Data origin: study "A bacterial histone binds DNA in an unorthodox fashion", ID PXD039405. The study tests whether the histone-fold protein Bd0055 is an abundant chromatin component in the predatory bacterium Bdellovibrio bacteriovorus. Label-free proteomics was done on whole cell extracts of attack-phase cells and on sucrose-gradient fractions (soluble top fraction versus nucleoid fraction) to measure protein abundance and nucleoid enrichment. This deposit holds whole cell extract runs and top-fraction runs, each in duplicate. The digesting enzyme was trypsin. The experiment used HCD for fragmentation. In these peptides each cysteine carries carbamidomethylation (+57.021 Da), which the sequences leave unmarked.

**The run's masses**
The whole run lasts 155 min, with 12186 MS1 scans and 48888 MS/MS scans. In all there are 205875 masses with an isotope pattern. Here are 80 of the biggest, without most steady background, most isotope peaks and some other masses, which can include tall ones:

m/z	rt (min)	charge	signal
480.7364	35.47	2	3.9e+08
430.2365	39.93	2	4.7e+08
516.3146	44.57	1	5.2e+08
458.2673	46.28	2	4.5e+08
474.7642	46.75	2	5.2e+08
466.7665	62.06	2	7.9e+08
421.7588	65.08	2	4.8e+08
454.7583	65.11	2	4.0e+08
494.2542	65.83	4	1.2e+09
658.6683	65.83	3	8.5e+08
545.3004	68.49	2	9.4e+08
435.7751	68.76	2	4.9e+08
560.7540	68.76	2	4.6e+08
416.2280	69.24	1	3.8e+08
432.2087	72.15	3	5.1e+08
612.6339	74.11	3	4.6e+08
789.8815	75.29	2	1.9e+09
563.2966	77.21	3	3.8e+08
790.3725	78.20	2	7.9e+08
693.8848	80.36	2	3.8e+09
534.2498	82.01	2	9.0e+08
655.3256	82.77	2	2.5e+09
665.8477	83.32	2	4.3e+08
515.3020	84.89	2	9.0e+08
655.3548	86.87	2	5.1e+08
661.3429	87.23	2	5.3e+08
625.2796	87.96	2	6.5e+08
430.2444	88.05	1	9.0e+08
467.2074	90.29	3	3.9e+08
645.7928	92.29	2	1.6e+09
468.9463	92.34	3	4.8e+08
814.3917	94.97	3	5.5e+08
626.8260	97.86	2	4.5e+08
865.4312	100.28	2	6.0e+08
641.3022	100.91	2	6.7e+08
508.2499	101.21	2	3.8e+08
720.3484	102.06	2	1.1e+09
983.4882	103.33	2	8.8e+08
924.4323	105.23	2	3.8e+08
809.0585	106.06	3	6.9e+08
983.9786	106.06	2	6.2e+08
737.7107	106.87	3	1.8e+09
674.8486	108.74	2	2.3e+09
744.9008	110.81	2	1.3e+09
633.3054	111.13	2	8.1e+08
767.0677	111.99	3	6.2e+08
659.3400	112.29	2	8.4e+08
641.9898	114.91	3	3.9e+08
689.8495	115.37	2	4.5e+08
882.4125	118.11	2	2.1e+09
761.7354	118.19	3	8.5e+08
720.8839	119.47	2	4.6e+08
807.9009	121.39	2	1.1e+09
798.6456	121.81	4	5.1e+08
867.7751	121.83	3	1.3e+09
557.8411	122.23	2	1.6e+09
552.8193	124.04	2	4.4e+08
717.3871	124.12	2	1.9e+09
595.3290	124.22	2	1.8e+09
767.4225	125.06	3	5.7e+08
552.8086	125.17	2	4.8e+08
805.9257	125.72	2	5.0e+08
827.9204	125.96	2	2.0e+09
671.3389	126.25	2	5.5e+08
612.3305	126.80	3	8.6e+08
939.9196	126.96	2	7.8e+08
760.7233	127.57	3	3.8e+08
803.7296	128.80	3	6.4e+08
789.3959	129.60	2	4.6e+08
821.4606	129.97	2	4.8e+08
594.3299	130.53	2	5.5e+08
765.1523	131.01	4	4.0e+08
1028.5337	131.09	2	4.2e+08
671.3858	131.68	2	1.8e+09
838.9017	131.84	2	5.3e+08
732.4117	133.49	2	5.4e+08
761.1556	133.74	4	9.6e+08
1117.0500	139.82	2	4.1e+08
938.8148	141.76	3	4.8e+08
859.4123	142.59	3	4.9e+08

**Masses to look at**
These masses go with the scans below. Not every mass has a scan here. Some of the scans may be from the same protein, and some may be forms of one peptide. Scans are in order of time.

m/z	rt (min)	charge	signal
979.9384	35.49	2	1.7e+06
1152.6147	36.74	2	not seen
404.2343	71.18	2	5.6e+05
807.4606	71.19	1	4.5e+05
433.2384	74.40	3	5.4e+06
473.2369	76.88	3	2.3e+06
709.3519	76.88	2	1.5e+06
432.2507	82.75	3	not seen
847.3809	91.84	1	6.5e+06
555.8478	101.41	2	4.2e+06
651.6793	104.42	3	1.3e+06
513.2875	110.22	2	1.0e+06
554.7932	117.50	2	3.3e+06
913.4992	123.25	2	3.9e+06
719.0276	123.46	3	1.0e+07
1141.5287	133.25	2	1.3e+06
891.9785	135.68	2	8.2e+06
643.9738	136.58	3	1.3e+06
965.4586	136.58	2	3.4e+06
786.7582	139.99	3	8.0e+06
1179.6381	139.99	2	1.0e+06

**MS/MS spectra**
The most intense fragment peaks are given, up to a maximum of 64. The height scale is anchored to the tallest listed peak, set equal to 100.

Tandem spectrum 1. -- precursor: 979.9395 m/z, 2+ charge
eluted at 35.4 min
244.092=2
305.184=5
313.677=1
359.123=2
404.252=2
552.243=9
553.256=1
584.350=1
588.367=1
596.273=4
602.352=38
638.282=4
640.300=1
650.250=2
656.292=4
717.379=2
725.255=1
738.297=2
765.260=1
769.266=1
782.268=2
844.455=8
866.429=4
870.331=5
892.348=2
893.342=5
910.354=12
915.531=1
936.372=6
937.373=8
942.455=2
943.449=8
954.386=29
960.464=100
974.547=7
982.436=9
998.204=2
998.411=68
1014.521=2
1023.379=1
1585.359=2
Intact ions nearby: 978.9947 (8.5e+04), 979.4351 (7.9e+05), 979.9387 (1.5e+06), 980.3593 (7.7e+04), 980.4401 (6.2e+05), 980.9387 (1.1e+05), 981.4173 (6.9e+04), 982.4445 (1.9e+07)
Peptide: no confident match

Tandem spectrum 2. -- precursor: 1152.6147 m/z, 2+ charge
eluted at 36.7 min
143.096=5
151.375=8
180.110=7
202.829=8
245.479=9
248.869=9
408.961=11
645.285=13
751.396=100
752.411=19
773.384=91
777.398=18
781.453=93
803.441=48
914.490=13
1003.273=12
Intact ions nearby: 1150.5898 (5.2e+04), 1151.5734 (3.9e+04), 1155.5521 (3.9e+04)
Peptide: no confident match

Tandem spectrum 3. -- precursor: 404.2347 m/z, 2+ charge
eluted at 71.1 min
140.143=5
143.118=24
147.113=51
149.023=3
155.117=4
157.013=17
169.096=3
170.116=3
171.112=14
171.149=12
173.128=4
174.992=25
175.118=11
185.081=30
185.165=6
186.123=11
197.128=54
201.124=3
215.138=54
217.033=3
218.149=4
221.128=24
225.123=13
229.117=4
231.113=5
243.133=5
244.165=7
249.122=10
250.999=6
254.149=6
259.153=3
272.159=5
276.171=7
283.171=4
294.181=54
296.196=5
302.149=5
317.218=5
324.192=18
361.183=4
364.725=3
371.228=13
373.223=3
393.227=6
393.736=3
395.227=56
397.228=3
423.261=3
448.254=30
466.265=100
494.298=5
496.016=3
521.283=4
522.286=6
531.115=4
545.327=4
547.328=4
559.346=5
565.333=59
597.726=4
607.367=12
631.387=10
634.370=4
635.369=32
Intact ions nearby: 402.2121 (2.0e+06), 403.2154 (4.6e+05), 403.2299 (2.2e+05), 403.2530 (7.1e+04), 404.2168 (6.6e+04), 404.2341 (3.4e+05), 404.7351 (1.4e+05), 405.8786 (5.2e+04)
Peptide: ELVATFK
Reliability: near certain
Ion assignments:
- y1, 147.113
- y2, 294.181
- y3, 395.227
- y4, 466.265
- y5, 565.333
- y5^2, 283.171
- b2, 243.133
- y2-H2O, 276.171
- y4-H2O, 448.254
- y5-H2O, 547.328
- b2-H2O, 225.123
- b3-H2O, 324.192
- a2, 215.138
- int VA-CO, 143.118
- int VA, 171.112
- int TF-CO, 221.128
- int TF-H2O, 231.113
- int TF, 249.122
- int VAT-H2O, 254.149
- int VAT, 272.159

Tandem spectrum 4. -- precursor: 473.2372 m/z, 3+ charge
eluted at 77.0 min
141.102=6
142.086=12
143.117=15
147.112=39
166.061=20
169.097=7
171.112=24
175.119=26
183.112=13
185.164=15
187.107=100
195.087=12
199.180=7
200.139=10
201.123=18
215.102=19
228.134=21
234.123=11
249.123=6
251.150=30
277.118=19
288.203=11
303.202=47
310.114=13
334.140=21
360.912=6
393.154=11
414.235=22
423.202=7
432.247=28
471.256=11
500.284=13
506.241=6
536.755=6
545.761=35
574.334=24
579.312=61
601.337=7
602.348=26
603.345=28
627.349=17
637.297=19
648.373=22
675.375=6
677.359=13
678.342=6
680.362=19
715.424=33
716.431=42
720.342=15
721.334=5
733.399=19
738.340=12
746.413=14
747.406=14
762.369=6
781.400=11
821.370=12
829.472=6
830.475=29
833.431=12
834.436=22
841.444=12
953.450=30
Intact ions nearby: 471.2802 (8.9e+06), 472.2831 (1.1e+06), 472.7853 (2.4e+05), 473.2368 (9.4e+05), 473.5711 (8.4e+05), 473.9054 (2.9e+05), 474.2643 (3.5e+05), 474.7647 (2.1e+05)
Peptide: DVIHGDTTFEGVK
Reliability: near certain
Ion assignments:
- y1, 147.112
- y3, 303.202
- y4, 432.247
- y5, 579.312
- y6, 680.362
- y7, 781.400
- y9, 953.450
- y10^2, 545.761
- b2, 215.102
- b6, 637.297
- b7, 738.340
- y4-H2O, 414.235
- y10-H2O^2, 536.755
- b8-H2O, 821.370
- a2, 187.107
- int HGD, 310.114
- int FEG, 334.140

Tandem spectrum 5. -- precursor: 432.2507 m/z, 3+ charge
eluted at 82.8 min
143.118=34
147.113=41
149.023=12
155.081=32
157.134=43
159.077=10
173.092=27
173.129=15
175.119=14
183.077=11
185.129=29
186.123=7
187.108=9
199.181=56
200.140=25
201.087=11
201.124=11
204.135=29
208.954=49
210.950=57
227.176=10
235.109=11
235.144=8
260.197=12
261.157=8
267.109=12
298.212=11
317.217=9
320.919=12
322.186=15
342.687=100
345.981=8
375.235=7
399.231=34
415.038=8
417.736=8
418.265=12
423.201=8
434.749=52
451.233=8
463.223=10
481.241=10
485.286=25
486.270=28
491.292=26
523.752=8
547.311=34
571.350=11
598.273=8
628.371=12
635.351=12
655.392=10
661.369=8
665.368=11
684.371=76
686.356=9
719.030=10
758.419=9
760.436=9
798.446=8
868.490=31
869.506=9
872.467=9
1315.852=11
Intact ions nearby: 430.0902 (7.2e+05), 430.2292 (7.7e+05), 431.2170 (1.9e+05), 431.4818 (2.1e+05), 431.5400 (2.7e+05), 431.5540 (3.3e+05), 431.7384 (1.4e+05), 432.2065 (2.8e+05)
Peptide: EALIAIHETLGK
Reliability: near certain
Ion assignments:
- y1, 147.113
- y2, 204.135
- y3, 317.217
- y4, 418.265
- y5, 547.311
- y6, 684.371
- y6^2, 342.687
- y7^2, 399.231
- y8, 868.490
- y8^2, 434.749
- y9^2, 491.292
- b2, 201.087
- y2-H2O, 186.123
- y2-NH3, 187.108
- y4-NH3^2, 201.124
- b2-H2O, 183.077
- a2, 173.092
- int AL-CO, 157.134
- int AL, 185.129
- int LI-CO, 199.181
- int LI, 227.176
- int HE, 267.109
- int ALI, 298.212
- int AIH, 322.186
- int AIHE, 451.233
- int IHET, 481.241

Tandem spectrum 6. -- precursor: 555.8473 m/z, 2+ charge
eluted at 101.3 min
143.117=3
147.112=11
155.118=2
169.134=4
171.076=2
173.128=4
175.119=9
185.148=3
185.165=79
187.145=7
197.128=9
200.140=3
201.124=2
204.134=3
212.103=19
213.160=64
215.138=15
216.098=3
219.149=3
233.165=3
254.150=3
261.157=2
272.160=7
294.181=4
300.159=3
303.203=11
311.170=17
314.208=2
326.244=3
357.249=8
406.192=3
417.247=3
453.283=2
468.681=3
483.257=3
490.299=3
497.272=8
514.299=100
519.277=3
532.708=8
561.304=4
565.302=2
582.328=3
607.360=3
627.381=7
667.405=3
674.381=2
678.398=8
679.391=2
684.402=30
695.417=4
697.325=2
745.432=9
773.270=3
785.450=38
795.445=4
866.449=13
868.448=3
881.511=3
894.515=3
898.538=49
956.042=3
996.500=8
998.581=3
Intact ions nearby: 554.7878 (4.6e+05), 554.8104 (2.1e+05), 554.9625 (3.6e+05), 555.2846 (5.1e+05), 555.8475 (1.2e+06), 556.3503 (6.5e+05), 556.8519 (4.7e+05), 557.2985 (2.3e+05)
Peptide: IVLTGLPNVGK
Reliability: near certain
Ion assignments:
- y1, 147.112
- y2, 204.134
- y3, 303.203
- y4, 417.247
- y5, 514.299
- y6, 627.381
- y7, 684.402
- y8, 785.450
- y9, 898.538
- b2, 213.160
- b3, 326.244
- y5-NH3, 497.272
- y9-NH3, 881.511
- y10-H2O^2, 490.299
- a2, 185.165
- int LT-CO, 187.145
- int LT-H2O, 197.128
- int PN, 212.103
- int LT, 215.138
- int LTG-H2O, 254.150
- int LTG, 272.160
- int PNV, 311.170
- int VLT, 314.208

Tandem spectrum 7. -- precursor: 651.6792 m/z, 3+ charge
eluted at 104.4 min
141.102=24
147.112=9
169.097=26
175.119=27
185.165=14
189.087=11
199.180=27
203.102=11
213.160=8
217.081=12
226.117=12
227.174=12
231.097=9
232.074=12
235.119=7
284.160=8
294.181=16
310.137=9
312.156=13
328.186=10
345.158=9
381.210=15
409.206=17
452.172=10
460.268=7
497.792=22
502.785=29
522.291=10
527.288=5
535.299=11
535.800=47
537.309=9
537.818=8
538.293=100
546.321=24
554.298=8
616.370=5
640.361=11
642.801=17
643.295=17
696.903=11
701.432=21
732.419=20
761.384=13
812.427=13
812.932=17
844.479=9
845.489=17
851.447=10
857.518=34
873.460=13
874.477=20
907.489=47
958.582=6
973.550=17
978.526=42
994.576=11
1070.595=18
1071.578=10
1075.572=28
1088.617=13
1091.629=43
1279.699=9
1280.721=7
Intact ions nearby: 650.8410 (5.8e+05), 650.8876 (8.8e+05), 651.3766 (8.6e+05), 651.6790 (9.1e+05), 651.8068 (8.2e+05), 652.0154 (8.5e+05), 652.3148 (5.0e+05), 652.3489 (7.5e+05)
Peptide: DTICAISTPHGVGGISVIR
Reliability: near certain
Ion assignments:
- y1, 175.119
- y7, 701.432
- y9, 857.518
- y10, 994.576
- y10^2, 497.792
- y11, 1091.629
- y11^2, 546.321
- y13, 1279.699
- y13^2, 640.361
- y14^2, 696.903
- y15^2, 732.419
- y16^2, 812.427
- b2, 217.081
- y11-H2O^2, 537.309
- b3-H2O, 312.156
- a2, 189.087
- int ICA, 345.158
- y16^2 isotope, 812.932

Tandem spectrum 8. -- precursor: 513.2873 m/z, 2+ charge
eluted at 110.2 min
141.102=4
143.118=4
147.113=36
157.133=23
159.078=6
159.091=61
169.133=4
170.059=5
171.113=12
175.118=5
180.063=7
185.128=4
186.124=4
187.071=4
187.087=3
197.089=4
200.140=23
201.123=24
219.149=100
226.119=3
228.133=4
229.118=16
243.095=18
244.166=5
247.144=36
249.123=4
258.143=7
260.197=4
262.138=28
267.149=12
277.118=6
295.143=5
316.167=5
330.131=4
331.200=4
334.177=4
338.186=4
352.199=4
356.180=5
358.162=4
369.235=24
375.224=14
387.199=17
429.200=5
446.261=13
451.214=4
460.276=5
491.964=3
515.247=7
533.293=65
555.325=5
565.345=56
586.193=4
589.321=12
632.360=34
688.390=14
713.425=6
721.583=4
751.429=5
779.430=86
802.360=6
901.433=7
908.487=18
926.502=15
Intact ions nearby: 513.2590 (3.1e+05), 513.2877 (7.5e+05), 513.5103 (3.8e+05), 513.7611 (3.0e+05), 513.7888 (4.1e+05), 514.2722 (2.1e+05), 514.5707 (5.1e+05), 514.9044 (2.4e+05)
Peptide: VFFVSALDK
Reliability: near certain
Ion assignments:
- y1, 147.113
- y2, 262.138
- y3, 375.224
- y4, 446.261
- y5, 533.293
- y5^2, 267.149
- y6, 632.360
- y7, 779.430
- y8, 926.502
- b2, 247.144
- y5-H2O^2, 258.143
- y8-H2O, 908.487
- a2, 219.149
- int AL-CO, 157.133
- int SA, 159.078
- int AL, 185.128
- int LD-CO, 201.123
- int LD, 229.118
- int FF, 295.143
- int FVS-H2O, 316.167
- int FVS, 334.177

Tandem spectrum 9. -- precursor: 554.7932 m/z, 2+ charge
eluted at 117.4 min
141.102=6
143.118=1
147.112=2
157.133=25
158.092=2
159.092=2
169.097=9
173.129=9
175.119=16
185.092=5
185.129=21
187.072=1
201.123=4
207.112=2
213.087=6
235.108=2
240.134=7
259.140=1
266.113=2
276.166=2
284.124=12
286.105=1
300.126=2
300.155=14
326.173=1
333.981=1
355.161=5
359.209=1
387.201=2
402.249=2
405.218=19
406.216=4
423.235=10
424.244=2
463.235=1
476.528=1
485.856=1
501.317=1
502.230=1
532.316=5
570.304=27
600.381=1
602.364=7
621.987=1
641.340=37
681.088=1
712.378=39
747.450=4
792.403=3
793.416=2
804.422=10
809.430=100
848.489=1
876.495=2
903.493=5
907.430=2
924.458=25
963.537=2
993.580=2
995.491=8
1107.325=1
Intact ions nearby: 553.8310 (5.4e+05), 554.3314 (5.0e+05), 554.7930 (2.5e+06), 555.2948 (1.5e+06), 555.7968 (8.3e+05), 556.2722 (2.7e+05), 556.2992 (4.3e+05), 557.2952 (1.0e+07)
Peptide: LADPAAFFTR
Reliability: near certain
Ion assignments:
- y1, 175.119
- y2, 276.166
- y3, 423.235
- y4, 570.304
- y5, 641.340
- y6, 712.378
- y7, 809.430
- y7^2, 405.218
- y8, 924.458
- y9, 995.491
- b2, 185.129
- b3, 300.155
- y1-NH3, 158.092
- y2-NH3, 259.140
- y7-NH3, 792.403
- y8-NH3, 907.430
- a2, 157.133
- int PA-CO, 141.102
- int PA, 169.097
- int DP-CO, 185.092
- int AD, 187.072
- int DP, 213.087
- int PAA, 240.134
- int ADP, 284.124
- int ADPA, 355.161
- int PAAF, 387.201

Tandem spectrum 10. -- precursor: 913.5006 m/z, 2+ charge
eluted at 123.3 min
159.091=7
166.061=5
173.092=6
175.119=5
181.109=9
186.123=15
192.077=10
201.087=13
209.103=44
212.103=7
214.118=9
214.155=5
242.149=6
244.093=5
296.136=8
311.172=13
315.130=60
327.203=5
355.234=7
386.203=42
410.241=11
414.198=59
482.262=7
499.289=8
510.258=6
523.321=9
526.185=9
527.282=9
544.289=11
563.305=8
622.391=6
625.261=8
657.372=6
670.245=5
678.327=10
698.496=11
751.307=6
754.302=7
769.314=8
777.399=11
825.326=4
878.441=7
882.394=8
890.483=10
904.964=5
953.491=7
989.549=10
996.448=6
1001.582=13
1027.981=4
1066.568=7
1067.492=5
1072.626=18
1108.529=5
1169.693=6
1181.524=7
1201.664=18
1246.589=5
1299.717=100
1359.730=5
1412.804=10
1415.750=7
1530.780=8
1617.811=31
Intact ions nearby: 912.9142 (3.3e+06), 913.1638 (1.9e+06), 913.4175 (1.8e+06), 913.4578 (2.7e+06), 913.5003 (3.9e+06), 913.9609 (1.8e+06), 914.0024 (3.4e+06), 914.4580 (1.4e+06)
Peptide: AENVIPNVVIVDSEISK
Reliability: near certain
Ion assignments:
- y5, 563.305
- y6, 678.327
- y7, 777.399
- y8, 890.483
- y9, 989.549
- y12, 1299.717
- y13, 1412.804
- b2, 201.087
- b3, 315.130
- b4, 414.198
- b5, 527.282
- b5-NH3, 510.258
- a2, 173.092
- a4, 386.203
- a5, 499.289
- int PNV, 311.172
- int NVI, 327.203
- int PNVV, 410.241
- int PNVVI, 523.321
- int PNVVIV, 622.391

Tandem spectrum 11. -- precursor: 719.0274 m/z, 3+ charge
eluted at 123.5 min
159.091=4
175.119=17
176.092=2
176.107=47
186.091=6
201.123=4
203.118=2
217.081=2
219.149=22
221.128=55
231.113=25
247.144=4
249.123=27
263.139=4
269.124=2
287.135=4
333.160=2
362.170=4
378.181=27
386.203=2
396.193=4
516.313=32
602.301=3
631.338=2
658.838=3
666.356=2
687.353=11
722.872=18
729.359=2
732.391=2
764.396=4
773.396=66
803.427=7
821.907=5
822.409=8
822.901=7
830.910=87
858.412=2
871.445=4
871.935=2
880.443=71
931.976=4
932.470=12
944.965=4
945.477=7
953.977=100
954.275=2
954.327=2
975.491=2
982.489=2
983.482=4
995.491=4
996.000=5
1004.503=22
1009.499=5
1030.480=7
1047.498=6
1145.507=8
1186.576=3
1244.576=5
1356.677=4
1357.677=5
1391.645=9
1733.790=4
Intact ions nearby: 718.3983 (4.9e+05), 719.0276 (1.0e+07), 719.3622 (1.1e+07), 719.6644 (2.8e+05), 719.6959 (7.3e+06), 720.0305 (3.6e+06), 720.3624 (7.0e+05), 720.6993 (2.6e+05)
Peptide: FTFVDTAGLRDEATDLVER
Reliability: near certain
Ion assignments:
- y1, 175.119
- y4, 516.313
- y5, 631.338
- y6, 732.391
- y7, 803.427
- y8, 932.470
- y9, 1047.498
- y10^2, 602.301
- y11^2, 658.838
- y12^2, 687.353
- y13^2, 722.872
- y14^2, 773.396
- y15^2, 830.910
- y16^2, 880.443
- y17^2, 953.977
- y18^2, 1004.503
- b2, 249.123
- b3, 396.193
- y2-NH3, 287.135
- y3-NH3, 386.203
- y10-NH3, 1186.576
- y12-NH3, 1356.677
- y14-H2O^2, 764.396
- y15-H2O^2, 821.907
- y16-H2O^2, 871.445
- y16-NH3^2, 871.935
- y17-H2O^2, 944.965
- y18-H2O^2, 995.491
- y18-NH3^2, 996.000
- b2-H2O, 231.113
- b3-H2O, 378.181
- a2, 221.128
- int DT, 217.081
- int FV-CO, 219.149
- int FV, 247.144
- int FVD, 362.170
- y15-H2O^2 isotope, 822.409
- y12-NH3 isotope, 1357.677

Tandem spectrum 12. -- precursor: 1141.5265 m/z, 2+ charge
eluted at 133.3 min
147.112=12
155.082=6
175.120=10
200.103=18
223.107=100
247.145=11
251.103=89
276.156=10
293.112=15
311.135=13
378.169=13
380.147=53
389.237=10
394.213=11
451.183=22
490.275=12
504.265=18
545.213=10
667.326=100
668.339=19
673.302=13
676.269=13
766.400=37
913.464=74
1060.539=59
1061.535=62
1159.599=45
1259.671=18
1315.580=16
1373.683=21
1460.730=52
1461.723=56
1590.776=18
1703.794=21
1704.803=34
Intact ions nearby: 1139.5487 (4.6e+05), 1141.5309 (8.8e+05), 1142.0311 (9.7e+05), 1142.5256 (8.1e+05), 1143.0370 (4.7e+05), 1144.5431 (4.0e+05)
Peptide: SYEAQNESDVVFFVYDIEK
Reliability: near certain
Ion assignments:
- y1, 147.112
- y2, 276.156
- y3, 389.237
- y4, 504.265
- y5, 667.326
- y6, 766.400
- y7, 913.464
- y8, 1060.539
- y9, 1159.599
- y11, 1373.683
- y12, 1460.730
- y14, 1703.794
- b2, 251.103
- b3, 380.147
- b4, 451.183
- b6-NH3, 676.269
- a2, 223.107
- int AQ, 200.103
- int VF, 247.145
- int YE, 293.112
- int VFF, 394.213
- y8 isotope, 1061.535
- y12 isotope, 1461.723
- y14 isotope, 1704.803

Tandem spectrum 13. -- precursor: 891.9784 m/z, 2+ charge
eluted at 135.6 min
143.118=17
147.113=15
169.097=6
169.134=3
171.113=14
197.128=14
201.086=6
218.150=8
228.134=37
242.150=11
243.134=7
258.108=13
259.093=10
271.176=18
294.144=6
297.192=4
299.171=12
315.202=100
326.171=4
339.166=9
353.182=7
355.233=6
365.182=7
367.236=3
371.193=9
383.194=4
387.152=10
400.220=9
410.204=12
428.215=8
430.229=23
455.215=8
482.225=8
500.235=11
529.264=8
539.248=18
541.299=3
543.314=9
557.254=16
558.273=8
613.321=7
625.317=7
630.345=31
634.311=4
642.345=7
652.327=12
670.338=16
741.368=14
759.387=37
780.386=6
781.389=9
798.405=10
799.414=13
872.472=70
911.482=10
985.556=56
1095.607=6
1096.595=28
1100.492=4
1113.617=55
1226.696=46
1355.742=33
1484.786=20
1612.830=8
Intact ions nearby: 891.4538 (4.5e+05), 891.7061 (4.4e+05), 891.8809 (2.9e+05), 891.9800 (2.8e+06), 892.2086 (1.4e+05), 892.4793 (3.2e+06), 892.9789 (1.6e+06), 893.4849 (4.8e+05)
Peptide: GLGAEELQILESLDPAK
Reliability: near certain
Ion assignments:
- y1, 147.113
- y2, 218.150
- y3, 315.202
- y4, 430.229
- y5, 543.314
- y6, 630.345
- y7, 759.387
- y8, 872.472
- y9, 985.556
- y10, 1113.617
- y11, 1226.696
- y12, 1355.742
- y13, 1484.786
- y15, 1612.830
- b2, 171.113
- b3, 228.134
- b4, 299.171
- b5, 428.215
- b6, 557.254
- b7, 670.338
- b8, 798.405
- b9, 911.482
- y3-H2O, 297.192
- y6-NH3, 613.321
- y10-H2O, 1095.607
- y10-NH3, 1096.595
- b5-H2O, 410.204
- b6-H2O, 539.248
- b7-H2O, 652.327
- b8-H2O, 780.386
- a2, 143.118
- a4, 271.176
- a5, 400.220
- a6, 529.264
- a7, 642.345
- int PA, 169.097
- int AE, 201.086
- int LQ, 242.150
- int EL, 243.134
- int GAE, 258.108
- int EE, 259.093
- int LDP, 326.171
- int ELQ-H2O, 353.182
- int LQI, 355.233
- int ELQ, 371.193
- int GAEE, 387.152
- int EELQ, 500.235

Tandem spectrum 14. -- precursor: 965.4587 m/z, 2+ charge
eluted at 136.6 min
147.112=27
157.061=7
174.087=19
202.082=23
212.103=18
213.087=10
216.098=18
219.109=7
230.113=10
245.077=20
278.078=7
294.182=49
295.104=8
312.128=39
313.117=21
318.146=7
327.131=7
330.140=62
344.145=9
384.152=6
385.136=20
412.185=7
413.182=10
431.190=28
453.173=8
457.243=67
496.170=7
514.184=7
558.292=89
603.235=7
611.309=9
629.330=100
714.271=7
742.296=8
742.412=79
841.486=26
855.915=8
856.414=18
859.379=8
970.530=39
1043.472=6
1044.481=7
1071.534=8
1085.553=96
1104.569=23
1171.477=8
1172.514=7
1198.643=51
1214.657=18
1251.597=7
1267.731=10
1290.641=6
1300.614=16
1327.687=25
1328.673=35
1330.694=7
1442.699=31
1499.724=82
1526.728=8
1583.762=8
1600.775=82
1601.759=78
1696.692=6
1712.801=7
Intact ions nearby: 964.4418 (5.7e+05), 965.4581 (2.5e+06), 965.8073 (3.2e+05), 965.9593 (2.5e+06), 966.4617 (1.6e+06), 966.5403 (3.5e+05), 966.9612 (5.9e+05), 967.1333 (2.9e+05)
Peptide: NSQTGDEIDEVLATYFK
Reliability: near certain
Ion assignments:
- y1, 147.112
- y2, 294.182
- y3, 457.243
- y4, 558.292
- y5, 629.330
- y6, 742.412
- y7, 841.486
- y8, 970.530
- y9, 1085.553
- y10, 1198.643
- y11, 1327.687
- y12, 1442.699
- y13, 1499.724
- y14, 1600.775
- b2, 202.082
- b3, 330.140
- b4, 431.190
- b6, 603.235
- y5-H2O, 611.309
- y14-NH3, 1583.762
- y15-H2O^2, 855.915
- y15-NH3^2, 856.414
- b3-H2O, 312.128
- b3-NH3, 313.117
- b4-H2O, 413.182
- b7-H2O, 714.271
- b11-NH3, 1171.477
- a2, 174.087
- int QT-H2O, 212.103
- int SQ, 216.098
- int QT, 230.113
- int DE, 245.077
- int DEV, 344.145
- int TYF, 412.185

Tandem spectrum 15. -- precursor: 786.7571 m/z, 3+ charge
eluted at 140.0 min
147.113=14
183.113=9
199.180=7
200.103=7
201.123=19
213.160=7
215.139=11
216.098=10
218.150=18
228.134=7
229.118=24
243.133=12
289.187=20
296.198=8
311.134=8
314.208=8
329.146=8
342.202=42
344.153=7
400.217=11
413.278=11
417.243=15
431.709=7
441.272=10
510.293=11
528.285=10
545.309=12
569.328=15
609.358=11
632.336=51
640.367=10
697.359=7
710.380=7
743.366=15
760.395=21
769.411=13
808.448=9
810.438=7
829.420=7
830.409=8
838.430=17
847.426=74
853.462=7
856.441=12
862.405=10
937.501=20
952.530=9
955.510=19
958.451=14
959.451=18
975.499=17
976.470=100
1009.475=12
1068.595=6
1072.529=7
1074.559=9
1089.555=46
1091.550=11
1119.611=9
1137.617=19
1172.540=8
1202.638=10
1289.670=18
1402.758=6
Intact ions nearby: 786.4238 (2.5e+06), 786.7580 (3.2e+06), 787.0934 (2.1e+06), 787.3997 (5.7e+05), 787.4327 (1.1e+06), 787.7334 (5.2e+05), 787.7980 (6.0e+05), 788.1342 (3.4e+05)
Peptide: LDLVQAESVLSLIESQSQQAAK isolated at M+1
Reliability: near certain
Ion assignments:
- y1, 147.113
- y2, 218.150
- y3, 289.187
- y4, 417.243
- y5, 545.309
- y6, 632.336
- y7, 760.395
- y8, 847.426
- y9, 976.470
- y10, 1089.555
- y11, 1202.638
- y12, 1289.670
- y13, 1402.758
- b2, 229.118
- b3, 342.202
- b4, 441.272
- b5, 569.328
- b6, 640.367
- b7, 769.411
- b8, 856.441
- b9, 955.510
- b10, 1068.595
- y4-NH3, 400.217
- y7-NH3, 743.366
- y8-H2O, 829.420
- y9-H2O, 958.451
- y9-NH3, 959.451
- y10-NH3, 1072.529
- b8-H2O, 838.430
- b9-H2O, 937.501
- b11-H2O, 1137.617
- a2, 201.123
- a3, 314.208
- a4, 413.278
- int QA, 200.103
- int LV, 213.160
- int IE-CO, 215.139
- int SQ, 216.098
- int VQ, 228.134
- int IE, 243.133
- int QAE-H2O, 311.134
- int QAE, 329.146

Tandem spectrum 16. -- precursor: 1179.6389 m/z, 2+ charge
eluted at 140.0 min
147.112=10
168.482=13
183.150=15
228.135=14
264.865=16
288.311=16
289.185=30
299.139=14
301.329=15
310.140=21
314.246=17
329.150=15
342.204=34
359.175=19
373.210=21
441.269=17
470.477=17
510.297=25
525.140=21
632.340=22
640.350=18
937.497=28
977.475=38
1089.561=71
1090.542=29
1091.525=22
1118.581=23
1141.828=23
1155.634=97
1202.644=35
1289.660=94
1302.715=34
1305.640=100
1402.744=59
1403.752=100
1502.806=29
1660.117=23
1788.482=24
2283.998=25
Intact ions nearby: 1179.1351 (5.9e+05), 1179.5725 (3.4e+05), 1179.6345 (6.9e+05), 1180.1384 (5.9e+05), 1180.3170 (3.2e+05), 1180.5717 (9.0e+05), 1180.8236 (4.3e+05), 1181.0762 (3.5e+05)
Peptide: LDLVQAESVLSLIESQSQQAAK isolated at M+1
Reliability: very likely
Ion assignments:
- y1, 147.112
- y3, 289.185
- y6, 632.340
- y10, 1089.561
- y11, 1202.644
- y12, 1289.660
- y13, 1402.744
- b3, 342.204
- b4, 441.269
- b11, 1155.634
- b9-H2O, 937.497
- int VQ, 228.135
- y13 isotope, 1403.752

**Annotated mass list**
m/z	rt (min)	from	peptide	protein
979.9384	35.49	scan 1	not assigned	-
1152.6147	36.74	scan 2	not assigned	-
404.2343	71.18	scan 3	ELVATFK	mnmE
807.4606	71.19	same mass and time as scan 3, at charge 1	ELVATFK	mnmE
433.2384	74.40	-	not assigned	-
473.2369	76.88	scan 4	DVIHGDTTFEGVK	mnmE
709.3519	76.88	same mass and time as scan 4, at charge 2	DVIHGDTTFEGVK	mnmE
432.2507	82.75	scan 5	EALIAIHETLGK	mnmE
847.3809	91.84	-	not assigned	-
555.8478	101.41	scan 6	IVLTGLPNVGK	mnmE
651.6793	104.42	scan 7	DTICAISTPHGVGGISVIR	mnmE
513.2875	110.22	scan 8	VFFVSALDK	mnmE
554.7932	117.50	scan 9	LADPAAFFTR	mnmE
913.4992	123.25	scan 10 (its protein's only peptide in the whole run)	AENVIPNVVIVDSEISK	Cyclic AMP receptor protein,catabolite gene activator (Q6MIU2) (rests on one peptide)
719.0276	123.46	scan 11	FTFVDTAGLRDEATDLVER	mnmE
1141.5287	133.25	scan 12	SYEAQNESDVVFFVYDIEK	mnmE
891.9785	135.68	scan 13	GLGAEELQILESLDPAK	mnmE
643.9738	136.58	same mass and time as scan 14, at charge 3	NSQTGDEIDEVLATYFK	mnmE
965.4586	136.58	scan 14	NSQTGDEIDEVLATYFK	mnmE
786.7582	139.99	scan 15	LDLVQAESVLSLIESQSQQAAK isolated at M+1	mnmE
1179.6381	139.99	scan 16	LDLVQAESVLSLIESQSQQAAK isolated at M+1	mnmE

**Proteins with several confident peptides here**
- Scans 3, 4, 5, 6, 7, 8, 9, 11, 12, 13, 14, 15 and 16: 12 peptides of tRNA modification GTPase MnmE (mnmE, Q6MGL5). These scans cover residues 12-30, 63-79, 131-152, 212-218, 229-239, 263-294, 300-335, 368-377, 379-387 and 450-461 of its 479 residues.